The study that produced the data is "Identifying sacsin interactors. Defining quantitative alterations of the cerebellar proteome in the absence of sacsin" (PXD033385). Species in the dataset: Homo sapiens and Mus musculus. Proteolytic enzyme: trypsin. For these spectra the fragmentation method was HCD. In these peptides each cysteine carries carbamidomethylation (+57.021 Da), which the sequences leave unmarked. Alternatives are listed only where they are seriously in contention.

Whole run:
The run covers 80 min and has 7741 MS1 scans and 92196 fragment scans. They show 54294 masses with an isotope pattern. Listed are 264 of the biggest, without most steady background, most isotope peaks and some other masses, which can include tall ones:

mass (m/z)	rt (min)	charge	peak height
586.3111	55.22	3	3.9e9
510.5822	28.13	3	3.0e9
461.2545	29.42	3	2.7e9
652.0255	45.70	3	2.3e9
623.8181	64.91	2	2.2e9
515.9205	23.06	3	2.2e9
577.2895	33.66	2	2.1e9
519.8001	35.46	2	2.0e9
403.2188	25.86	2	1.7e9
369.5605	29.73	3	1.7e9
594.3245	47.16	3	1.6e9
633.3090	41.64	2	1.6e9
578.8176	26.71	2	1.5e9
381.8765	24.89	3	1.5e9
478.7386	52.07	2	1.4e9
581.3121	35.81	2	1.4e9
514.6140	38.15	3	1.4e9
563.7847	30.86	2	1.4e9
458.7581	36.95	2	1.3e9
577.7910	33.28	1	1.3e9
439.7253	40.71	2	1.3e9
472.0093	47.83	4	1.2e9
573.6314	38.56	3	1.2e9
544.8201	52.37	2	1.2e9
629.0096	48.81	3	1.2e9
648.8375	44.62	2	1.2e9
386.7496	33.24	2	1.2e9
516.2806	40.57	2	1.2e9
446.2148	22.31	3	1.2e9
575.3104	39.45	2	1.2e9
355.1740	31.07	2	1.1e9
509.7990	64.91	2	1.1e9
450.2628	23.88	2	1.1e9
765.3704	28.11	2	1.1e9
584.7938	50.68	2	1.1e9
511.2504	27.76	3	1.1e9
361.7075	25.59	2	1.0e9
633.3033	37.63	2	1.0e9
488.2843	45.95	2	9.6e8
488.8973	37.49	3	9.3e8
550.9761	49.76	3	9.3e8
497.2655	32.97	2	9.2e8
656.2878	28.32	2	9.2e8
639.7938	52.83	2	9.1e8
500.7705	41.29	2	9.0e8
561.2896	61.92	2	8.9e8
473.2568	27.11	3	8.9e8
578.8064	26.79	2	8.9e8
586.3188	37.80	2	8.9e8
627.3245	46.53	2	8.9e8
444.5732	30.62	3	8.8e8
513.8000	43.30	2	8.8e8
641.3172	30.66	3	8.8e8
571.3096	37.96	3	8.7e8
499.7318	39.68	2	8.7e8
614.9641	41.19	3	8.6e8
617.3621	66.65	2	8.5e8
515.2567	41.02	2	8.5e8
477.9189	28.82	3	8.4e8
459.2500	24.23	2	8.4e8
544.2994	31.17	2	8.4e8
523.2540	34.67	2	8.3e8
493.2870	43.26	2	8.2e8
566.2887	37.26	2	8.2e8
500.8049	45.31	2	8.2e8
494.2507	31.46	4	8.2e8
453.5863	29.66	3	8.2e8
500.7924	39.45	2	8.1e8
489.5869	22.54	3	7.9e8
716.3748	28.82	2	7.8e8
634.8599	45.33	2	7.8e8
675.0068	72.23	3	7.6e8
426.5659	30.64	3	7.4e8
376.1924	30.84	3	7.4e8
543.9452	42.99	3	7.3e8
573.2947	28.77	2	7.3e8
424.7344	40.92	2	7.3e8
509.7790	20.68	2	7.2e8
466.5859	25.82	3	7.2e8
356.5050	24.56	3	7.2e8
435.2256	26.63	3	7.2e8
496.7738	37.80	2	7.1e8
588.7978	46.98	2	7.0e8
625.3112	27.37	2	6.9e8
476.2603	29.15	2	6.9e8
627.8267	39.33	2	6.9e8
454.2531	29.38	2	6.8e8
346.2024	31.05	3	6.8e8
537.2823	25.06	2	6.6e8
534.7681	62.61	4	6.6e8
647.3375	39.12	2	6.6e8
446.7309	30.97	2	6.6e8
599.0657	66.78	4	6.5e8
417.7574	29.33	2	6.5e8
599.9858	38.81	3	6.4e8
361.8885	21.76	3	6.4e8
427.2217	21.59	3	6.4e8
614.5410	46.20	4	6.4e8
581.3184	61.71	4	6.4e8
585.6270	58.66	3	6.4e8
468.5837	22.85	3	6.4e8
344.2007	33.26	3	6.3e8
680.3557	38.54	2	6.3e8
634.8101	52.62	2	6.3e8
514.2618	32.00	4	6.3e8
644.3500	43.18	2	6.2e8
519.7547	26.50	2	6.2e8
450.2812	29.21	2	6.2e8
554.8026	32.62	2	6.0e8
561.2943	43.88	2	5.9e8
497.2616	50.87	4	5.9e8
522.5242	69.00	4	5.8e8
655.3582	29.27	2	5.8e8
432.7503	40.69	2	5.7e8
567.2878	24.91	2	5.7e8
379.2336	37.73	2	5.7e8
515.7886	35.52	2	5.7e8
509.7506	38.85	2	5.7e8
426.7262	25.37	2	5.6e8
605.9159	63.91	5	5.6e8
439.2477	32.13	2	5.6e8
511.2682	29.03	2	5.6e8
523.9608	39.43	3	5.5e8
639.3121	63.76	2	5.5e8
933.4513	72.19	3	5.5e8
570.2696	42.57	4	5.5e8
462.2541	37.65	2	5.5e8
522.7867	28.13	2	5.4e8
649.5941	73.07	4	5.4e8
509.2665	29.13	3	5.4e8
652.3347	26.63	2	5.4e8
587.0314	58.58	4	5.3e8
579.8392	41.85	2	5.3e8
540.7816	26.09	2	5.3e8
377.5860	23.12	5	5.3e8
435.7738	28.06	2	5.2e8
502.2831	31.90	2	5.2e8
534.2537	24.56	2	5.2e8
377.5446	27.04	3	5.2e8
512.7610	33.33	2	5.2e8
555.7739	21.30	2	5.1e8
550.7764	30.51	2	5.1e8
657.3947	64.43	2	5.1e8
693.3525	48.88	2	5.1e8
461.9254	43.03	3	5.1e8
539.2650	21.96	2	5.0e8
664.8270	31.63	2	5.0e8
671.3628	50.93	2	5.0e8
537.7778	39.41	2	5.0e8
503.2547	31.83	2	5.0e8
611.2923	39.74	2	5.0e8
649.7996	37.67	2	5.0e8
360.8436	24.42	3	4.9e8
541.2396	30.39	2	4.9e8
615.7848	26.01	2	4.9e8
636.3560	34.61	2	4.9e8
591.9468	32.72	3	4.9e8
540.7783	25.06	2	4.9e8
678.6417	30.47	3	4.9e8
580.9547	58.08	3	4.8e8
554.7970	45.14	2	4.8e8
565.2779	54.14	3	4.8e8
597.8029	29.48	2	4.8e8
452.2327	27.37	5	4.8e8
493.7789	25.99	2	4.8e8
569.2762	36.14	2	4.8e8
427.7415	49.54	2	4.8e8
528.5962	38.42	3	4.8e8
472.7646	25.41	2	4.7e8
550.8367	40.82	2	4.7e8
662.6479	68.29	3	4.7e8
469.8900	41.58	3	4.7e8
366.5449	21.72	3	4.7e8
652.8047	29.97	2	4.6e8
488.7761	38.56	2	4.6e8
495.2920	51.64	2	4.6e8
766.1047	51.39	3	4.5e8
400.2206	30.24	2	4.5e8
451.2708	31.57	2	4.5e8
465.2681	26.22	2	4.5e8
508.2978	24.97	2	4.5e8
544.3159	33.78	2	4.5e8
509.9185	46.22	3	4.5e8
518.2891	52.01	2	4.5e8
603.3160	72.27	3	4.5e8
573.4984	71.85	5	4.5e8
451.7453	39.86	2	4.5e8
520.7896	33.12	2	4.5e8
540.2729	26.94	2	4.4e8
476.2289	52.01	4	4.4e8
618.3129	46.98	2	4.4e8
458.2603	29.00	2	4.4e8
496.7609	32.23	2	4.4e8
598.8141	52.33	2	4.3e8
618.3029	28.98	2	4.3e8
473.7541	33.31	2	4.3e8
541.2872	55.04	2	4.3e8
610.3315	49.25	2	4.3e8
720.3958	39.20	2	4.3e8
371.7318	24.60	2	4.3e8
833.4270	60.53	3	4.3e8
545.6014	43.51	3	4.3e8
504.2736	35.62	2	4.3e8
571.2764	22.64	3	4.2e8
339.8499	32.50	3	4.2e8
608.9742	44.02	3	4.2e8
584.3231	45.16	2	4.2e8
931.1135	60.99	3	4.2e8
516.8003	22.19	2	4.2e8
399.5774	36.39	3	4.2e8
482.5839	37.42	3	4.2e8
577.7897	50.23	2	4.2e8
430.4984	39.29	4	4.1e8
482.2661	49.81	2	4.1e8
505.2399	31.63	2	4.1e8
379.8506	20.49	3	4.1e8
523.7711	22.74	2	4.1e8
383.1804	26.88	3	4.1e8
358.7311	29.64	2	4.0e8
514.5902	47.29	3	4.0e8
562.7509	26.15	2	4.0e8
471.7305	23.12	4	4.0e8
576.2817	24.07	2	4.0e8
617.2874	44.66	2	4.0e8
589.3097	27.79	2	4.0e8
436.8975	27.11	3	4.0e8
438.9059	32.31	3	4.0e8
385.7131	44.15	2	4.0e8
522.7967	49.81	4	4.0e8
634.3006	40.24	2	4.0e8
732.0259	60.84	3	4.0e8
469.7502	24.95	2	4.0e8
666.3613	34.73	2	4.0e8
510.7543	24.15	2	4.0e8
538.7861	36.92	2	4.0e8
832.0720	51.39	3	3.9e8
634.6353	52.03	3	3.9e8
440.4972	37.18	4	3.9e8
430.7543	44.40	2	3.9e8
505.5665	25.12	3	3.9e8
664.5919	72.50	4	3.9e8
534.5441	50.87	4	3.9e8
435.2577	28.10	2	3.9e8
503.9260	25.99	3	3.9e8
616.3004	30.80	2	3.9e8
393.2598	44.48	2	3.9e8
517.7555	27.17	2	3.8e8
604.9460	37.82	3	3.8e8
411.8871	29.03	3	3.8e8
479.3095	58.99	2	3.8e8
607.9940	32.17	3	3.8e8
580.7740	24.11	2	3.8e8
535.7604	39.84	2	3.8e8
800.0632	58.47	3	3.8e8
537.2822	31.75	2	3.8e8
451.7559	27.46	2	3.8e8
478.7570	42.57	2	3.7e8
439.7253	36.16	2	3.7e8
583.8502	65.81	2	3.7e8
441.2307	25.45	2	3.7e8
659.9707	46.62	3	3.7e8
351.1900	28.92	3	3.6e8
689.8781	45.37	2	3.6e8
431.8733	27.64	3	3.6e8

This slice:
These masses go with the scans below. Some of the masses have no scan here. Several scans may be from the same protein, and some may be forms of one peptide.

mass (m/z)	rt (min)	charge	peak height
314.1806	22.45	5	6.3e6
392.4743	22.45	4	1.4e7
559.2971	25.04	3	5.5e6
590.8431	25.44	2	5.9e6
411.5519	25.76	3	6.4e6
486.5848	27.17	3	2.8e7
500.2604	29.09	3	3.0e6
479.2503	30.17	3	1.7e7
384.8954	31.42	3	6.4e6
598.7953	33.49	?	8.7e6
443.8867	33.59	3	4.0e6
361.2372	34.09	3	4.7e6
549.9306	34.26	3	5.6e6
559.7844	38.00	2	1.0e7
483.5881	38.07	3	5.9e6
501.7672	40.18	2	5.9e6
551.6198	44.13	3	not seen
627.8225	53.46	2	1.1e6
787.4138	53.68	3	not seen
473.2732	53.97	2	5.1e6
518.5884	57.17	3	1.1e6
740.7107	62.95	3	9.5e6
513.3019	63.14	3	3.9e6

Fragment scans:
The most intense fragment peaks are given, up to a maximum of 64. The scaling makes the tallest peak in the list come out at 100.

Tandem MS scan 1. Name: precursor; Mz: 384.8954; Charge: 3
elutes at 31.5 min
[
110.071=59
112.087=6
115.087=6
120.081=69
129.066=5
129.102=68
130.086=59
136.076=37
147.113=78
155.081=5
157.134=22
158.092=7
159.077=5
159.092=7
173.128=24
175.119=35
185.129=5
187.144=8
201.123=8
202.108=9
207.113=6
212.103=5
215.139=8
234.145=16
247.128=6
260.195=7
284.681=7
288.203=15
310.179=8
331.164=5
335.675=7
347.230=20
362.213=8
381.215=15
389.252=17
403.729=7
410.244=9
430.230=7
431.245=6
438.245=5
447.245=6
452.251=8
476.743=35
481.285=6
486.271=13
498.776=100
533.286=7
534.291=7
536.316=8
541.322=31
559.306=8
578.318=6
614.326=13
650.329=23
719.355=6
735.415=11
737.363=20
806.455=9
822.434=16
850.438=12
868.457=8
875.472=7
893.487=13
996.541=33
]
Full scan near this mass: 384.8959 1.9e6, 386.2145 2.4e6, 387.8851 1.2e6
Best match: AIT(-18.01)GRIPDSLK [0.85]; else another sequence or form [0.15]
Fragment ions: 112.09 Imm-R-NH3; 129.10 y1-H2O; 130.09 y1-NH3; 147.11 y1; 157.13 a2; 185.13 b2; 260.20 y2; 347.23 y3; 403.73 b8(2+); 438.25 b9-H2O(2+); 447.25 b9(2+); 481.29 b5; 541.32 y10(2+); 559.31 y5; 806.46 b8; 875.47 b9-H2O; 893.49 b9

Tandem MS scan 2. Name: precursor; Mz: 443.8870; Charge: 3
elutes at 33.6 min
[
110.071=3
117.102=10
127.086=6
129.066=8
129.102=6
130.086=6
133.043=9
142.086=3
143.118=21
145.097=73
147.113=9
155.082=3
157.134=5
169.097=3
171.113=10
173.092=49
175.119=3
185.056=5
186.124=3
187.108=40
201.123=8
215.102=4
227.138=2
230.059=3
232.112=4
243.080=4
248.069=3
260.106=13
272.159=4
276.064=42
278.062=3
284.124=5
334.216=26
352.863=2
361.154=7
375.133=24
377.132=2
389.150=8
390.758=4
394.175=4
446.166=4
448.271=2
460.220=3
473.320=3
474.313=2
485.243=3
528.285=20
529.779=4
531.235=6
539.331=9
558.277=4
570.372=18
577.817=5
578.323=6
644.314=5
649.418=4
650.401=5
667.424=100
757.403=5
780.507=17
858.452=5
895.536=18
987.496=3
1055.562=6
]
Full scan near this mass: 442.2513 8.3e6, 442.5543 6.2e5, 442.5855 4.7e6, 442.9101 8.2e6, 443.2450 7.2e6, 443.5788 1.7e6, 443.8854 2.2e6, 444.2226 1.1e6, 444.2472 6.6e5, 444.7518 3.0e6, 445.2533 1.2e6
Best match: DVGAETLLHSCK [0.90]
Fragment ions: 110.07 Imm-H; 129.10 y1-H2O; 130.09 y1-NH3; 133.04 Imm-C(cam); 147.11 y1; 187.11 a2; 215.10 b2; 394.18 y3; 485.24 y8-H2O(2+); 531.24 y4; 558.28 y10(2+); 644.31 y5; 757.40 y6; 858.45 y7; 987.50 y8
Probable second peptide in the scan: TAVCDIPPRGLK/3 at m/z 442.91, with 173.09 b2; 272.16 b3; 473.32 y4; 570.37 y5; 667.42 y6; 780.51 y7; 895.54 y8; 1055.56 y9

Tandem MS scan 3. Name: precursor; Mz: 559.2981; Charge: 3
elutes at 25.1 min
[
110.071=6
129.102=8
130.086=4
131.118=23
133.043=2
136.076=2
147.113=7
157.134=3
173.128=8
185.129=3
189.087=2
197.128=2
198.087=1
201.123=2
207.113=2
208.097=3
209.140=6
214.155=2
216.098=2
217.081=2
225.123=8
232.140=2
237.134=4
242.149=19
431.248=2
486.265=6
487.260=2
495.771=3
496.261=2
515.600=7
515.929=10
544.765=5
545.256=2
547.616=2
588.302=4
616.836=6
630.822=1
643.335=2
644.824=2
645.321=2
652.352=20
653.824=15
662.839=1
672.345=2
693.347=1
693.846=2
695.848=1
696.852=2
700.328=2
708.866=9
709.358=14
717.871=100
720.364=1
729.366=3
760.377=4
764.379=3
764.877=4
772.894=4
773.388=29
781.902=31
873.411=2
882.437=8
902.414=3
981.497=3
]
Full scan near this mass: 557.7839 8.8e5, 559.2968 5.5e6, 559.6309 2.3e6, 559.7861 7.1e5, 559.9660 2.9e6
Best match: LQMALEESRRDTVK [0.99]
Fragment ions: 129.10 y1-H2O; 130.09 y1-NH3; 147.11 y1; 157.13 internal-AL-CO; 173.13 internal-TV-CO; 185.13 internal-AL; 189.09 internal-ES-CO; 201.12 internal-TV; 214.16 a2; 217.08 internal-ES; 225.12 b2-NH3; 242.15 b2; 431.25 y7(2+); 487.26 y8-NH3(2+); 495.77 y8(2+); 616.84 y10(2+); 652.35 y11(2+); 708.87 y12-H2O(2+); 709.36 y12-NH3(2+); 717.87 y12(2+); 772.89 y13-H2O(2+); 773.39 y13-NH3(2+); 781.90 y13(2+)

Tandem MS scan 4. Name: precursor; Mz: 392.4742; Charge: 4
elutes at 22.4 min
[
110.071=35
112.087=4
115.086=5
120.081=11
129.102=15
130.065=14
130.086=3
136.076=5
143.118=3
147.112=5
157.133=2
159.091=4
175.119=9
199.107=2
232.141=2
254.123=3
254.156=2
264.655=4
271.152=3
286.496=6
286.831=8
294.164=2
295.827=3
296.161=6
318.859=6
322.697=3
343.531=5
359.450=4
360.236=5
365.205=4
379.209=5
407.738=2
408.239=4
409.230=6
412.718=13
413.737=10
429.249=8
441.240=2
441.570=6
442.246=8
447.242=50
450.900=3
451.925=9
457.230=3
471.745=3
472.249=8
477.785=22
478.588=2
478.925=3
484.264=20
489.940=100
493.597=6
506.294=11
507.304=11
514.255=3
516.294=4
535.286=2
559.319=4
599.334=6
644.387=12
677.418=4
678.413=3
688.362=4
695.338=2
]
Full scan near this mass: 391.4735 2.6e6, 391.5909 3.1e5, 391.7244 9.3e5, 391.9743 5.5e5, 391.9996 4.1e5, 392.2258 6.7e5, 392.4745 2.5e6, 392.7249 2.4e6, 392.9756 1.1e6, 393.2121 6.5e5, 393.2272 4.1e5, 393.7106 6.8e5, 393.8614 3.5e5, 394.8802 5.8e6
Best match: VNRWGPGRPPFRK [0.99]
Fragment ions: 112.09 Imm-R-NH3; 120.08 Imm-F; 129.10 y1-H2O; 130.09 y1-NH3; 147.11 y1; 159.09 Imm-W; 318.86 y8(3+); 322.70 y5(2+); 451.93 y11(3+); 457.23 internal-NRW; 477.79 y8(2+); 489.94 y12(3+); 506.29 y9(2+); 514.26 internal-NRWG; 599.33 y10(2+); 644.39 y5

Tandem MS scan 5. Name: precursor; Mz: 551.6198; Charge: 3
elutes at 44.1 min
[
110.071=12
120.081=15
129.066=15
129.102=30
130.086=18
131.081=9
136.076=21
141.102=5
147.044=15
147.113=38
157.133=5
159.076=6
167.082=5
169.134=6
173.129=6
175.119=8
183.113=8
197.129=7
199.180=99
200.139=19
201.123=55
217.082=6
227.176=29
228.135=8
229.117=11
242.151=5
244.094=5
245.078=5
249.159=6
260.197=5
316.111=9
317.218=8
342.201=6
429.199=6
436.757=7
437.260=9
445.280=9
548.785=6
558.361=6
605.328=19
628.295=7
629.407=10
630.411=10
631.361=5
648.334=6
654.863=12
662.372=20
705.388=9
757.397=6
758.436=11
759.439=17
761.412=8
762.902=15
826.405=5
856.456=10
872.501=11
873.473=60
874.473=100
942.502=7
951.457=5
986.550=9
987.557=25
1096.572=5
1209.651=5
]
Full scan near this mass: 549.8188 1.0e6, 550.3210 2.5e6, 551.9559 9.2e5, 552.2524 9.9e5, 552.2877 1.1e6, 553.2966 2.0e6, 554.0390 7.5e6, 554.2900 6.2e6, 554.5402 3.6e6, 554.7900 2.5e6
Best match: GADTVIYERLAETSK [0.90]
Fragment ions: 129.07 b2; 129.10 y1-H2O; 130.09 y1-NH3; 136.08 Imm-Y; 147.11 y1; 244.09 b3; 548.79 y9(2+); 605.33 y10(2+); 654.86 y11(2+); 705.39 y12(2+); 762.90 y13(2+); 1096.57 y9; 1209.65 y10

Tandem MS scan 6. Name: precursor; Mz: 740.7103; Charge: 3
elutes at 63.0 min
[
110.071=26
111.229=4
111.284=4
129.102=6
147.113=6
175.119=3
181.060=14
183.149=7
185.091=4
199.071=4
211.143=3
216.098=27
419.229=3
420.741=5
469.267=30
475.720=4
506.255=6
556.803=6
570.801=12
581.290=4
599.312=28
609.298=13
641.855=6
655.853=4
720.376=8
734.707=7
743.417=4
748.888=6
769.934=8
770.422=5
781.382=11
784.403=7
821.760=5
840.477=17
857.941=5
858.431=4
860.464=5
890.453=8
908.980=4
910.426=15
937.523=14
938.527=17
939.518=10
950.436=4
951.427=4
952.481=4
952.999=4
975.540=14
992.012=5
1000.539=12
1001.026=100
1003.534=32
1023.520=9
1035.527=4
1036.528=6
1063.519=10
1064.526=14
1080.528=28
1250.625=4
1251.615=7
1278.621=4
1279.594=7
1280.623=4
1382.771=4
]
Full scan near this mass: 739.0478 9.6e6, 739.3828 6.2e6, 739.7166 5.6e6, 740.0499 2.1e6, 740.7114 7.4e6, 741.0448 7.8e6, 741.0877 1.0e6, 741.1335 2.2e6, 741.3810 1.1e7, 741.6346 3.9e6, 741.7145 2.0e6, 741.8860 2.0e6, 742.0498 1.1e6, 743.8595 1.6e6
Best match: WRYPSLSLHGIEGAFSGSGAK [0.99]
Fragment ions: 110.07 Imm-H; 129.10 y1-H2O; 147.11 y1; 216.10 internal-SGA; 419.23 y5; 506.26 b3; 570.80 b9(2+); 599.31 b10(2+); 609.30 y13(2+); 655.85 b11(2+); 720.38 b12(2+); 734.71 precursor-H2O(3+); 748.89 b13(2+); 781.38 y9; 784.40 b14(2+); 857.94 b15(2+); 890.45 b7; 910.43 y10; 975.54 a8; 1003.53 b8; 1023.52 y11; 1080.53 y12

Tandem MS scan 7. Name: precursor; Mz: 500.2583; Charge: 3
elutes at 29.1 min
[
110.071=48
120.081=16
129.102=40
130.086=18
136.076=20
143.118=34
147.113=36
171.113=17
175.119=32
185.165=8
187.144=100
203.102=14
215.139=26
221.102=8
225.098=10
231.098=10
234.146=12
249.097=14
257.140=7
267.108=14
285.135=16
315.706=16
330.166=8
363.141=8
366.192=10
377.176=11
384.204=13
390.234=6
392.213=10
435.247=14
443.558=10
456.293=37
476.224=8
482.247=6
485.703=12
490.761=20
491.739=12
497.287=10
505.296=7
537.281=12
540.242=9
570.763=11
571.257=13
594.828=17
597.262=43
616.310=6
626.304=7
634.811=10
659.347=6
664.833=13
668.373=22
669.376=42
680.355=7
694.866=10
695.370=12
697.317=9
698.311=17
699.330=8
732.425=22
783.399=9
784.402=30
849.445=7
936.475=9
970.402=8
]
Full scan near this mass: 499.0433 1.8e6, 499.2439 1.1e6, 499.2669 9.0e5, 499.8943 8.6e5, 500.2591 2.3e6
Best match: VAPSAHSFNNDLVK [0.99]
Fragment ions: 110.07 Imm-H; 120.08 Imm-F; 129.10 y1-H2O; 130.09 y1-NH3; 143.12 a2; 147.11 y1; 171.11 b2; 443.56 y12(3+); 570.76 b11(2+); 616.31 y11(2+); 664.83 y12(2+); 849.45 y7; 936.48 y8
Probable second peptide in the scan: TLDPDPAIR/2 at m/z 499.27, with 175.12 y1; 215.14 b2; 330.17 b3; 456.29 y4; 668.37 y6; 783.40 y7

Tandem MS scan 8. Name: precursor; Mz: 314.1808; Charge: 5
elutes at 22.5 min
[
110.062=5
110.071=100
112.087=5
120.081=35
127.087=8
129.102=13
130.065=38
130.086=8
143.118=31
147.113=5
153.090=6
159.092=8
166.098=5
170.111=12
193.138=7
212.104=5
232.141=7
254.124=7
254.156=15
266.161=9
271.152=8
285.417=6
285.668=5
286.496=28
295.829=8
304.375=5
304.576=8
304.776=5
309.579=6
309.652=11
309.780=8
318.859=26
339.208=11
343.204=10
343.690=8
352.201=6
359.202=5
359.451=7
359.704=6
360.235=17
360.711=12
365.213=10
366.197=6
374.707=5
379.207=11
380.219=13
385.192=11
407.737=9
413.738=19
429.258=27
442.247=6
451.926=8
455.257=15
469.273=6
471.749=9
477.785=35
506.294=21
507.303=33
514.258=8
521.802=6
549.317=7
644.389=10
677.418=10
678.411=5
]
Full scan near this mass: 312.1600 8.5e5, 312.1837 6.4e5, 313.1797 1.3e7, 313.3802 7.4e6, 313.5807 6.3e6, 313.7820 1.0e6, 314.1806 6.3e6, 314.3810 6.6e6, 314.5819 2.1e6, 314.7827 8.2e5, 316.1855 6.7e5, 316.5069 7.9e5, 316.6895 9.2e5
Same neutral mass as scan 4, in a different charge state and at about the same time. Shared peaks include that scan's y1, y5, y8(2+), y8(3+), y9(2+) and y11(3+).
Best match: VNRWGPGRPPFRK [0.99]
Fragment ions: 112.09 Imm-R-NH3; 120.08 Imm-F; 129.10 y1-H2O; 130.09 y1-NH3; 147.11 y1; 159.09 Imm-W; 212.10 internal-GPG; 318.86 y8(3+); 429.26 y7(2+); 451.93 y11(3+); 469.27 y8-NH3(2+); 477.79 y8(2+); 506.29 y9(2+); 644.39 y5

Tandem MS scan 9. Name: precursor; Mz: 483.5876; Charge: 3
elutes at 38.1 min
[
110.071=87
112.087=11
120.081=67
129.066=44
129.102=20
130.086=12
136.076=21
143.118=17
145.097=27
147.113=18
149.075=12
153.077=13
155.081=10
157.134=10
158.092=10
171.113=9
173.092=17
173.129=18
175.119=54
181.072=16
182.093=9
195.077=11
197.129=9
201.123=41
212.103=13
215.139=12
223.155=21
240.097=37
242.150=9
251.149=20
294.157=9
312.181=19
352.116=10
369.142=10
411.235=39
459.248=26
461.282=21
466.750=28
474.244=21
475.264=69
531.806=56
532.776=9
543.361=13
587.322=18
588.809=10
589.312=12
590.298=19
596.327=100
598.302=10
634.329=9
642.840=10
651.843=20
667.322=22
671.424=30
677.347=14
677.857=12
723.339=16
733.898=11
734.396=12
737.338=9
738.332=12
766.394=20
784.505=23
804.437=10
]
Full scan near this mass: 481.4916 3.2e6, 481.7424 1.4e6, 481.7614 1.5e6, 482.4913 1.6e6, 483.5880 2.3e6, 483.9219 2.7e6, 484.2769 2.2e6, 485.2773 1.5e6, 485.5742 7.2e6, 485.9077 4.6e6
Best match: EQELQFERLTR [0.99]
Fragment ions: 112.09 Imm-R-NH3; 120.08 Imm-F; 158.09 y1-NH3; 175.12 y1; 240.10 b2-H2O; 369.14 b3-H2O; 411.24 y6(2+); 466.75 y7-NH3(2+); 475.26 y7(2+); 531.81 y8(2+); 587.32 y9-H2O(2+); 596.33 y9(2+); 651.84 y10-NH3(2+); 804.44 y6-NH3

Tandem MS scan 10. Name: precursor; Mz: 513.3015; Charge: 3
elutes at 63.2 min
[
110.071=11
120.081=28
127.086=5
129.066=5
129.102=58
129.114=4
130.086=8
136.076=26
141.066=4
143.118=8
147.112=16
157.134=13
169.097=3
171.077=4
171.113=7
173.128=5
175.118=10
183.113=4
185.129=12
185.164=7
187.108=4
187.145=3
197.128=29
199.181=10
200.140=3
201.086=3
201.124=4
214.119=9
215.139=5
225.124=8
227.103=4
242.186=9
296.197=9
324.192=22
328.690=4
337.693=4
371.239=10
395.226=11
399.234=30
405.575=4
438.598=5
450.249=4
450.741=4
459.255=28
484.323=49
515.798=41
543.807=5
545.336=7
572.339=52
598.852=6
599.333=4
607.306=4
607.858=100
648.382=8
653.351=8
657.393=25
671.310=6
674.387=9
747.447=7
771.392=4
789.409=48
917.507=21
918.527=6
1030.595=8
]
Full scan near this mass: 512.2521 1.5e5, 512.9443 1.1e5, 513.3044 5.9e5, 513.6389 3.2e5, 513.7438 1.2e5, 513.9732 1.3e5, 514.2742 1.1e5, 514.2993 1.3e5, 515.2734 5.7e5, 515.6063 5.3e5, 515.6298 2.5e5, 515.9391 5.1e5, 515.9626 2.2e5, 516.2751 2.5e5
Best match: (-17.03)-QLVALLKDEERLK [0.99]
Fragment ions: 129.10 y1-H2O; 129.11 Imm-R; 130.09 y1-NH3; 143.12 internal-VA-CO; 147.11 y1; 157.13 internal-AL-CO; 171.11 internal-VA; 185.13 internal-AL; 197.13 a2; 200.14 y3-NH3(2+); 225.12 b2; 242.19 y2-H2O; 296.20 a3; 324.19 b3; 328.69 y5-H2O(2+); 337.69 y5(2+); 395.23 b4; 399.23 internal-ERL; 405.58 y10(3+); 438.60 y11(3+); 450.25 y7-H2O(2+); 450.74 y7-NH3(2+); 459.26 y7(2+); 515.80 y8(2+); 545.34 y4; 572.34 y9(2+); 598.85 y10-H2O(2+); 607.86 y10(2+); 648.38 y11-H2O(2+); 657.39 y11(2+); 674.39 y5; 771.39 y6-H2O; 789.41 y6; 917.51 y7; 1030.60 y8

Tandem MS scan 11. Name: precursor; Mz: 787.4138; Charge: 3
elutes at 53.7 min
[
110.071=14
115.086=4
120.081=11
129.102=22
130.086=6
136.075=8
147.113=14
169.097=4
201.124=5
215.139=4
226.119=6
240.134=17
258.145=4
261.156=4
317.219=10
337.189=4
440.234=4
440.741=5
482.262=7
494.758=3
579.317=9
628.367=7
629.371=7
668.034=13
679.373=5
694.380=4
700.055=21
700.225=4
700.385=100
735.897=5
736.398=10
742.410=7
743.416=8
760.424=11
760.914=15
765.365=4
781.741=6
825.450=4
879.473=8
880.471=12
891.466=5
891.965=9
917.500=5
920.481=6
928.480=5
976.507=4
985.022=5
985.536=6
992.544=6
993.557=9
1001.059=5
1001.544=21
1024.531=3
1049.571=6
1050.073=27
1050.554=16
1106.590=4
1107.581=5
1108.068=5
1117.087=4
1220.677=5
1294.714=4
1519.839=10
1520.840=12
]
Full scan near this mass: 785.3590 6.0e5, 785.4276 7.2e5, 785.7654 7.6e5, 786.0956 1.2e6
Best match: KGQLNADEISLRPAQSFLMNK [0.40]; else another sequence or form [0.60]
Fragment ions: 120.08 Imm-F; 129.10 y1-H2O; 130.09 y1-NH3; 147.11 y1; 169.10 b2-NH3; 261.16 y2; 781.74 precursor-NH3(3+); 920.48 y8-H2O; 928.48 b17(2+); 976.51 b18-NH3(2+); 985.02 b18(2+); 1050.55 b19(2+); 1107.58 b20(2+); 1108.07 y20-NH3(2+)

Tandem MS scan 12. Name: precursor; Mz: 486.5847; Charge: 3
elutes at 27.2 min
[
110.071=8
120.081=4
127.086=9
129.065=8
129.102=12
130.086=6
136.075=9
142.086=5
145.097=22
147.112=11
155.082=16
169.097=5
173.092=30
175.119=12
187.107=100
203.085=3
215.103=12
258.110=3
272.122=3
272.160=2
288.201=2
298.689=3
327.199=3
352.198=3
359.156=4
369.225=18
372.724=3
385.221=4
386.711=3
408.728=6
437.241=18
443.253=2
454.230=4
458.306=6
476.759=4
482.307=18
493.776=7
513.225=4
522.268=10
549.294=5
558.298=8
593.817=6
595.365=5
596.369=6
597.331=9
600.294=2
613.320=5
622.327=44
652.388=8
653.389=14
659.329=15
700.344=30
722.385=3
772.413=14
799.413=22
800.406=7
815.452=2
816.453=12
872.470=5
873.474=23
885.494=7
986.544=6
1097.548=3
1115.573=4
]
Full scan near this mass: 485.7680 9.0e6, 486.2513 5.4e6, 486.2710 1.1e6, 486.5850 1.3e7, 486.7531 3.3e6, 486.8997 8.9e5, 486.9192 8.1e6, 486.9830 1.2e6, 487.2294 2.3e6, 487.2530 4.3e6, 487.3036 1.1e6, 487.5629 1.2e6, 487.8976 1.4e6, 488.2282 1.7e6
Relative to scan 2, the neutral mass is about 128.09 Da heavier. The peaks in common include that scan's b2 and y1. Moved by the same mass: that scan's y3 to 522.27 (y4 here), y4 to 659.33 (y5 here), y5 to 772.41 (y6 here), y6 to 885.49 (y7 here), y7 to 986.54 (y8 here).
Best match: DVGAETLLHSCKK [0.99]
Fragment ions: 110.07 Imm-H; 129.07 internal-GA; 129.10 y1-H2O; 130.09 y1-NH3; 147.11 y1; 187.11 a2; 215.10 b2; 258.11 internal-GAE; 272.12 b3; 359.16 internal-GAET; 386.71 y6(2+); 443.25 y7(2+); 493.78 y8(2+); 513.23 internal-HSCK; 522.27 y4; 549.29 y9-H2O(2+); 558.30 y9(2+); 593.82 y10(2+); 613.32 y11-H2O(2+); 622.33 y11(2+); 659.33 y5; 772.41 y6; 799.41 b8; 885.49 y7; 986.54 y8

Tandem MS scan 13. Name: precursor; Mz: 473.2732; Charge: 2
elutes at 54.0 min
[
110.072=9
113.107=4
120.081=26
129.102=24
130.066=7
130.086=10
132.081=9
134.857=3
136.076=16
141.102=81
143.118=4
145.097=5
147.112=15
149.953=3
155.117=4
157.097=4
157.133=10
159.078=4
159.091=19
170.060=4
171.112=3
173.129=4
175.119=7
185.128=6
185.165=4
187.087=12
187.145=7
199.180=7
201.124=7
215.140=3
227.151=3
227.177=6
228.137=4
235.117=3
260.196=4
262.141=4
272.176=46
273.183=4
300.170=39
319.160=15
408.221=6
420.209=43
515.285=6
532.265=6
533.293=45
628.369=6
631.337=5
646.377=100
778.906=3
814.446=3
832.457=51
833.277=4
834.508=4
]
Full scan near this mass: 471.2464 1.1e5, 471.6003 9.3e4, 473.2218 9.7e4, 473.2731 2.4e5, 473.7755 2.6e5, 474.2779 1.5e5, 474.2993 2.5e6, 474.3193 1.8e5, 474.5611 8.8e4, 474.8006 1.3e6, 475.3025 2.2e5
Best match: IWILTGDK [0.99]
Fragment ions: 129.10 y1-H2O; 130.09 y1-NH3; 147.11 y1; 159.08 internal-TG; 159.09 Imm-W; 187.15 internal-LT-CO; 199.18 internal-IL-CO; 215.14 internal-LT; 227.18 internal-IL; 262.14 y2; 272.18 a2; 300.17 b2; 319.16 y3; 408.22 y7-NH3(2+); 420.21 y4; 515.29 y5-H2O; 533.29 y5; 628.37 y6-H2O; 646.38 y6; 814.45 y7-H2O; 832.46 y7

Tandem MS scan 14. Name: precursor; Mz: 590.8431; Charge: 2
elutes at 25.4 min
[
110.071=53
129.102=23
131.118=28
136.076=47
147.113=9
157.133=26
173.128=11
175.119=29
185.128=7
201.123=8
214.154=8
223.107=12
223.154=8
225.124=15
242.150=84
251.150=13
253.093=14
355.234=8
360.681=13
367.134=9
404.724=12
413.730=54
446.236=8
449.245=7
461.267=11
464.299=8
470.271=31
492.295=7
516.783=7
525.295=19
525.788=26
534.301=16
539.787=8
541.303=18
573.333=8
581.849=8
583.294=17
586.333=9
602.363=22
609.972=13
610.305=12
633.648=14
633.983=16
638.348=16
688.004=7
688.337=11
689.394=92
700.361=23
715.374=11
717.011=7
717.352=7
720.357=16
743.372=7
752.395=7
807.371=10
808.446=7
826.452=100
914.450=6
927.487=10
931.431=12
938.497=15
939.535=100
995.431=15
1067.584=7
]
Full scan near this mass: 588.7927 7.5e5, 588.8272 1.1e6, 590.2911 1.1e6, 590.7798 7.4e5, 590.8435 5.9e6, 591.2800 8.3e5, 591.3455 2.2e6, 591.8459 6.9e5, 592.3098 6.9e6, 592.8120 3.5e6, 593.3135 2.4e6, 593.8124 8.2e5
Best match: IQLHSSQVLR [0.99]
Fragment ions: 110.07 Imm-H; 175.12 y1; 214.15 a2; 223.15 internal-LH-CO; 225.12 b2-NH3; 242.15 b2; 251.15 internal-LH; 355.23 b3; 404.72 y7-H2O(2+); 413.73 y7(2+); 461.27 y8-H2O(2+); 464.30 a4; 470.27 y8(2+); 492.30 b4; 525.30 y9-H2O(2+); 525.79 y9-NH3(2+); 534.30 y9(2+); 602.36 y5; 689.39 y6; 808.45 y7-H2O; 826.45 y7; 939.54 y8

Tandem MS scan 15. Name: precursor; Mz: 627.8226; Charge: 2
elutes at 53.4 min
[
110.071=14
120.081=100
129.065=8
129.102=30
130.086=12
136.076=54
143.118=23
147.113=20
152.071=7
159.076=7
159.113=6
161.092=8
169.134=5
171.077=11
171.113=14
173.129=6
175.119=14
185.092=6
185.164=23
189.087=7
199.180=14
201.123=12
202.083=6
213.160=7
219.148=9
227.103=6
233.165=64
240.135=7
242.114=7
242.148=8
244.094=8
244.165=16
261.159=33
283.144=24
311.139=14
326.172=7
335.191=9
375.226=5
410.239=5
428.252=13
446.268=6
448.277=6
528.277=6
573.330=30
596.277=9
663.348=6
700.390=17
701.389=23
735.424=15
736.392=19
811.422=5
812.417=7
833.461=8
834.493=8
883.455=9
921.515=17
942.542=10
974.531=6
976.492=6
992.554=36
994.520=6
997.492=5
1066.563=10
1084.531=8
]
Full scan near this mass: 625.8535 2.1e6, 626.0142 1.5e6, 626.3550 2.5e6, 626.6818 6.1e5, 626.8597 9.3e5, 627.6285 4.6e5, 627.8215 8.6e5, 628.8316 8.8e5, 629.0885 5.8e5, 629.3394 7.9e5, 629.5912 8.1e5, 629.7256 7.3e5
Best match: GLSNFYPDLTK [0.99]
Fragment ions: 120.08 Imm-F; 129.10 y1-H2O; 130.09 y1-NH3; 136.08 Imm-Y; 143.12 a2; 147.11 y1; 171.11 b2; 240.14 b3-H2O; 326.17 internal-PDL; 573.33 y5; 736.39 y6; 883.46 y7; 997.49 y8; 1084.53 y9

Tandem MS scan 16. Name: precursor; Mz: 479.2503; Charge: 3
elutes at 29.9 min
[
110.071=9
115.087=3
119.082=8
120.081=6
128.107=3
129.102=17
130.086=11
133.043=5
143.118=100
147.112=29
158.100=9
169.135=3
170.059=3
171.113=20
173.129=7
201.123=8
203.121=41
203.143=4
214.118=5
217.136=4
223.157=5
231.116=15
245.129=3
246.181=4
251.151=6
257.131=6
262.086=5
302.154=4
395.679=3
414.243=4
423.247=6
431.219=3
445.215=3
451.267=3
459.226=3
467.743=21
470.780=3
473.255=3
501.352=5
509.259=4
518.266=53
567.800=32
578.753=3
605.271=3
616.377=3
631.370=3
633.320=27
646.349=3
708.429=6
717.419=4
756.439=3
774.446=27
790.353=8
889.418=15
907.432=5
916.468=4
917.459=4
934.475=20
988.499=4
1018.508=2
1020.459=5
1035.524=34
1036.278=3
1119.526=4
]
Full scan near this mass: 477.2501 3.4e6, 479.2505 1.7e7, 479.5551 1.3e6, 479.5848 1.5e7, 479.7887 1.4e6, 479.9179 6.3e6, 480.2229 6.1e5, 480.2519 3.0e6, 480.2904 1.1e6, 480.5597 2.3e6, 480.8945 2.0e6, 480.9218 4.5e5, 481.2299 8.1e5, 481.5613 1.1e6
Best match: GLMVTCGTDRVVK [0.99]
Fragment ions: 129.10 y1-H2O; 130.09 y1-NH3; 133.04 Imm-C(cam); 143.12 a2; 147.11 y1; 171.11 b2; 173.13 y3(2+); 201.12 internal-VT; 203.12 internal-MV-CO; 217.14 internal-LM-CO; 231.12 internal-MV; 245.13 internal-LM; 246.18 y2; 262.09 internal-TC; 302.15 b3; 459.23 y8-NH3(2+); 467.74 y8(2+); 501.35 y4; 509.26 y9-H2O(2+); 518.27 y9(2+); 567.80 y10(2+); 616.38 y5; 633.32 y11(2+); 717.42 y6; 756.44 y7-H2O; 774.45 y7; 916.47 y8-H2O; 917.46 y8-NH3; 934.48 y8; 1035.52 y9

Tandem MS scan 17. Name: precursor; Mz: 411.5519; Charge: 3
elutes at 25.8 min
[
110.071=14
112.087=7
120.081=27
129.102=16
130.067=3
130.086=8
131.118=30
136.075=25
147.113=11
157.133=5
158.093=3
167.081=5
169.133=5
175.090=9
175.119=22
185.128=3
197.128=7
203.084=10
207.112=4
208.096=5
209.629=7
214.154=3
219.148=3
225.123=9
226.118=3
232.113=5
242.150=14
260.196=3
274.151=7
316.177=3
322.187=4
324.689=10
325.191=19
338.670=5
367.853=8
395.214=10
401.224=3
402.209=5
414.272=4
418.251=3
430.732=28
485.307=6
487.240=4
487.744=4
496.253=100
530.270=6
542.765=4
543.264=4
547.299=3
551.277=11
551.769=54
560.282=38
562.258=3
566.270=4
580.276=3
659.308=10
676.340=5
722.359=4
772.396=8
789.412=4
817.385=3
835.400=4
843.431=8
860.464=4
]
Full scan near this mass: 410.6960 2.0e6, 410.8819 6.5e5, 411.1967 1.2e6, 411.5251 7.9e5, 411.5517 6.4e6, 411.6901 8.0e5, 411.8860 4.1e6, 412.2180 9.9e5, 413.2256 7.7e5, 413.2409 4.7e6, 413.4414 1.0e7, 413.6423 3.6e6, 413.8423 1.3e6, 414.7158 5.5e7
Relative to scan 3, this peptide measures about 443.24 Da lighter. The peaks in common include scan 3's b2. Moved by the same mass, divided by the ion's charge: scan 3's y7(2+) to 209.63 (y3(2+) here), y8(2+) to 274.15 (y4(2+) here), y10(2+) to 395.21 (y6(2+) here), y11(2+) to 430.73 (y7(2+) here), y12(2+) to 496.25 (y8(2+) here).
Best match: LQMALEESRR [0.99]
Fragment ions: 112.09 Imm-R-NH3; 157.13 internal-AL-CO; 158.09 y1-NH3; 175.09 internal-MA-CO; 175.12 y1; 185.13 internal-AL; 203.08 internal-MA; 209.63 y3(2+); 214.15 a2; 225.12 b2-NH3; 242.15 b2; 274.15 y4(2+); 338.67 y5(2+); 395.21 y6(2+); 401.22 y3-NH3; 418.25 y3; 430.73 y7(2+); 487.74 y8-NH3(2+); 496.25 y8(2+); 530.27 y4-NH3; 547.30 y4; 551.28 y9-H2O(2+); 551.77 y9-NH3(2+); 560.28 y9(2+); 659.31 y5-NH3; 676.34 y5; 772.40 y6-NH3; 843.43 y7-NH3; 860.46 y7

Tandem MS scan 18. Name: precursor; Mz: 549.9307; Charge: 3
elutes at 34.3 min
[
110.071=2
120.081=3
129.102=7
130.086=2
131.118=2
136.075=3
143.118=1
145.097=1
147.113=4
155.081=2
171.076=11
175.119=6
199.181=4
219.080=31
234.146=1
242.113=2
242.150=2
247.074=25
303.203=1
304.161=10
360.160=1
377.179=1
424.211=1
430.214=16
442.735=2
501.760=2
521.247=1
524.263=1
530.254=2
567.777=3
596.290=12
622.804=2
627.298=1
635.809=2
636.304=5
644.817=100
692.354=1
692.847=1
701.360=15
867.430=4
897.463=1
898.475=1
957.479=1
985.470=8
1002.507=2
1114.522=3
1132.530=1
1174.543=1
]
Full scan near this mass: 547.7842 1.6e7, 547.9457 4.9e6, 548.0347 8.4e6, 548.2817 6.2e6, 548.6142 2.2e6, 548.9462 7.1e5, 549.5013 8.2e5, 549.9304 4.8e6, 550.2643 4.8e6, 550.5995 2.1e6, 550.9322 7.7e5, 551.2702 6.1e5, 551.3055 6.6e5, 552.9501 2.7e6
Best match: DMLPGSYPRTPEER [0.99]
Fragment ions: 136.08 Imm-Y; 155.08 internal-PG; 175.12 y1; 219.08 a2; 242.11 internal-PGS; 247.07 b2; 304.16 y2; 360.16 b3; 430.21 y11(3+); 442.74 y7(2+); 524.26 y8(2+); 530.25 y4; 567.78 y9(2+); 596.29 y10(2+); 635.81 y11-H2O(2+); 636.30 y11-NH3(2+); 644.82 y11(2+); 692.35 y12-H2O(2+); 692.85 y12-NH3(2+); 701.36 y12(2+); 867.43 y7-NH3; 1174.54 y10-NH3

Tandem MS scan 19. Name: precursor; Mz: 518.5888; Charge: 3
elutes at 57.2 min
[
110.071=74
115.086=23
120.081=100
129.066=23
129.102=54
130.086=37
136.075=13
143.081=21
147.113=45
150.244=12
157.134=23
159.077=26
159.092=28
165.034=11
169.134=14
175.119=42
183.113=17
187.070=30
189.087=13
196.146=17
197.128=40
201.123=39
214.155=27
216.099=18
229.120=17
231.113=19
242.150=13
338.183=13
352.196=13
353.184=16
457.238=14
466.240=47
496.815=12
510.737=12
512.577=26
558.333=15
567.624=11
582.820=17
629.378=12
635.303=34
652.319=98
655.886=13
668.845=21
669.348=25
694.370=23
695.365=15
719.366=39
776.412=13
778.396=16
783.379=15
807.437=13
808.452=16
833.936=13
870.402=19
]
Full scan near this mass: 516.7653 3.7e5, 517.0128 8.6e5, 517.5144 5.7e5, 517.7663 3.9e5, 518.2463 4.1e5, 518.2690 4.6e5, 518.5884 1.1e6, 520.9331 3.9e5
Best match: AASQVLNSMWQYR [0.99]
Fragment ions: 115.09 a2; 136.08 Imm-Y; 143.08 b2; 159.09 Imm-W; 175.12 y1; 338.18 y2; 457.24 b5; 466.24 y3; 652.32 y4

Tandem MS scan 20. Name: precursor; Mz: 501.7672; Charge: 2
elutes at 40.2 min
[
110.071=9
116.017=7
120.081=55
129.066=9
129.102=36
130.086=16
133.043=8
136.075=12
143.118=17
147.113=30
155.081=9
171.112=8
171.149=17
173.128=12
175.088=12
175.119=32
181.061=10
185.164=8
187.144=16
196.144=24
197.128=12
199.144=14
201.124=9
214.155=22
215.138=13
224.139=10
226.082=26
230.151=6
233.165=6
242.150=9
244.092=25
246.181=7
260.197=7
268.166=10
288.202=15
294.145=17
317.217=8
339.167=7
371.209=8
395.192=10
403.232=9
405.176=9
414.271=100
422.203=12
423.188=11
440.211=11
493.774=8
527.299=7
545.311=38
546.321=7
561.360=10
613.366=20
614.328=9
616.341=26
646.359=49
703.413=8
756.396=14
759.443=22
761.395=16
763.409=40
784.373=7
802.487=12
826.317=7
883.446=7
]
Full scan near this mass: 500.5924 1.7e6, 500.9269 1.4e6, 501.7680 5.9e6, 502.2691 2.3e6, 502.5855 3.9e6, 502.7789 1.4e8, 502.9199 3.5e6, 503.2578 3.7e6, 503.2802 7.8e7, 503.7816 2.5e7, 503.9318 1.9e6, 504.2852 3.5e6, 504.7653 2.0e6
Best match: ENLTMPGLK [0.99]
Fragment ions: 129.10 y1-H2O; 130.09 y1-NH3; 147.11 y1; 226.08 b2-H2O; 244.09 b2; 260.20 y2; 268.17 internal-PGL; 317.22 y3; 339.17 b3-H2O; 414.27 y4; 440.21 b4-H2O; 545.31 y5; 646.36 y6; 759.44 y7

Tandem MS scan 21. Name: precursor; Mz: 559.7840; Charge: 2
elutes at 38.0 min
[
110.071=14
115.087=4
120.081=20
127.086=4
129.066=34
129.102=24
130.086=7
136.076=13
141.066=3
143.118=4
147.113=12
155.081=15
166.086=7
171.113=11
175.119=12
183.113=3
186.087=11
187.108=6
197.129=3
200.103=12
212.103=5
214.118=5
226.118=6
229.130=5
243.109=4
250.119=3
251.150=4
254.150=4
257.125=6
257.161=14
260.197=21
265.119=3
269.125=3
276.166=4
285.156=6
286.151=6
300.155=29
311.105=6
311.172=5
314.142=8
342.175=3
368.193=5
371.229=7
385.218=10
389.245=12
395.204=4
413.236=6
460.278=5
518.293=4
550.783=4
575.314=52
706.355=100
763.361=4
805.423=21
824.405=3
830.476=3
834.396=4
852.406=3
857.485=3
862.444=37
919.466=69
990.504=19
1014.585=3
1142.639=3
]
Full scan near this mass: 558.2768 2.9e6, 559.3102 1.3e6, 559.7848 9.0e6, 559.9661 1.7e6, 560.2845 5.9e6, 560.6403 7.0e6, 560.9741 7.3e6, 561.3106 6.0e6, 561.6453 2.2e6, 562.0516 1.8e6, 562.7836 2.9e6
Best match: GAAGGVMGELTR [0.99]
Fragment ions: 129.07 b2; 175.12 y1; 186.09 internal-AGG; 200.10 b3; 214.12 internal-GGV; 229.13 a4; 257.13 b4; 276.17 y2; 285.16 internal-AGGV; 286.15 a5; 300.16 internal-GEL; 314.14 b5; 395.20 b6-H2O; 518.29 y4; 550.78 precursor-H2O(2+); 575.31 y5; 706.36 y6; 805.42 y7; 862.44 y8; 919.47 y9; 990.50 y10

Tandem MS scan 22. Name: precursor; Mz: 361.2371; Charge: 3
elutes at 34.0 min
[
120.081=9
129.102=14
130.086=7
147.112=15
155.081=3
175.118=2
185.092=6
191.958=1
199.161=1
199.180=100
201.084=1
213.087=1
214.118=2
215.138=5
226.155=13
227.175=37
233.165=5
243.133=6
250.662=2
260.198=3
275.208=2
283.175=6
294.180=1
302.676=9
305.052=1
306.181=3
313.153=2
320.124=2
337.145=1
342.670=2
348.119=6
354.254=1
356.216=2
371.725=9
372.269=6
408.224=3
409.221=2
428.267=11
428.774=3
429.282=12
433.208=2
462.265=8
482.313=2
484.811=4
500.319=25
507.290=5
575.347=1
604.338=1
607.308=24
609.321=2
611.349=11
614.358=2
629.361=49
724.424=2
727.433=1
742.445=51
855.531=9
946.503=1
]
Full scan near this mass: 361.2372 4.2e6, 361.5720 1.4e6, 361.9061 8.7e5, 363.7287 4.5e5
Best match: ILLLEAGPKK [0.99]
Fragment ions: 129.10 y1-H2O; 130.09 y1-NH3; 147.11 y1; 155.08 internal-GP; 199.18 a2; 215.14 internal-LE-CO; 226.16 internal-PK; 227.18 b2; 243.13 internal-LE; 250.66 y5(2+); 275.21 y2; 283.18 internal-GPK; 306.18 y6-H2O(2+); 356.22 internal-LLE; 371.73 y7(2+); 428.27 y8(2+); 429.28 y4; 484.81 y9(2+); 500.32 y5; 611.35 y6-H2O; 629.36 y6; 742.45 y7; 855.53 y8

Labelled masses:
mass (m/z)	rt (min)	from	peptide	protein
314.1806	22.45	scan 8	VNRWGPGRPPFRK	Stxbp5l
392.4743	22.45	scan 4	VNRWGPGRPPFRK	Stxbp5l
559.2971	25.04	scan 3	LQMALEESRRDTVK	Epn2
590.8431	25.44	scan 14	IQLHSSQVLR	Ctnnd2
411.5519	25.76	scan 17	LQMALEESRR	Epn2
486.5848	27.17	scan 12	DVGAETLLHSCKK	Cndp2
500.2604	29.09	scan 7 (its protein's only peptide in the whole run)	VAPSAHSFNNDLVK	Agtpbp1 (rests on one peptide)
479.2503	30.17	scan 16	GLMVTCGTDRVVK	Wdfy1
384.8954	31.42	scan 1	AIT(-18.01)GRIPDSLK	Ctbp1
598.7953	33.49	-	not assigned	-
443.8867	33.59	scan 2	DVGAETLLHSCK	Cndp2
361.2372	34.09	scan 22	ILLLEAGPKK	Coq6
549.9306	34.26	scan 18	DMLPGSYPRTPEER	Ndufb8
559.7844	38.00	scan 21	GAAGGVMGELTR	Stxbp5l
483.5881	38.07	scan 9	EQELQFERLTR	Ctnnd2
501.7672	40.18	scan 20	ENLTMPGLK	Trappc12
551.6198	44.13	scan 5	GADTVIYERLAETSK	Atp8a1
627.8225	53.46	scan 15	GLSNFYPDLTK	Stxbp5l
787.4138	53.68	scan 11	KGQLNADEISLRPAQSFLMNK (only a guess)	Eif4g2, if the peptide is right
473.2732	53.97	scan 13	IWILTGDK	Atp8a1
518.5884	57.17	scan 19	AASQVLNSMWQYR	Ctnnd2
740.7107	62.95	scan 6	WRYPSLSLHGIEGAFSGSGAK	Cndp2
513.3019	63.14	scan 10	(-17.03)-QLVALLKDEERLK	Epn2

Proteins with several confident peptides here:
- Scans 2, 6 and 12: 3 peptides of Cytosolic non-specific dipeptidase (Cndp2, Q9D1A2). These scans cover residues 290-302 and 309-329 of its 475 residues.
- Scans 3, 10 and 17: 3 peptides of Epsin-2 (Epn2, Q8CHU3). These scans cover residues 129-141 and 260-273 of its 595 residues.
- Scans 4, 8, 15 and 21: 3 peptides of Syntaxin-binding protein 5-like (Stxbp5l, Q5DQR4). These scans cover residues 709-719, 777-789 and 1126-1137 of its 1185 residues.
- Scans 5 and 13: 2 peptides of Phospholipid-transporting ATPase IA (Atp8a1, P70704). These scans cover residues 573-587 and 681-688 of its 1164 residues.
- Scans 9, 14 and 19: 3 peptides of Catenin delta-2 (Ctnnd2, O35927). These scans cover residues 57-67, 701-710 and 1030-1042 of its 1247 residues.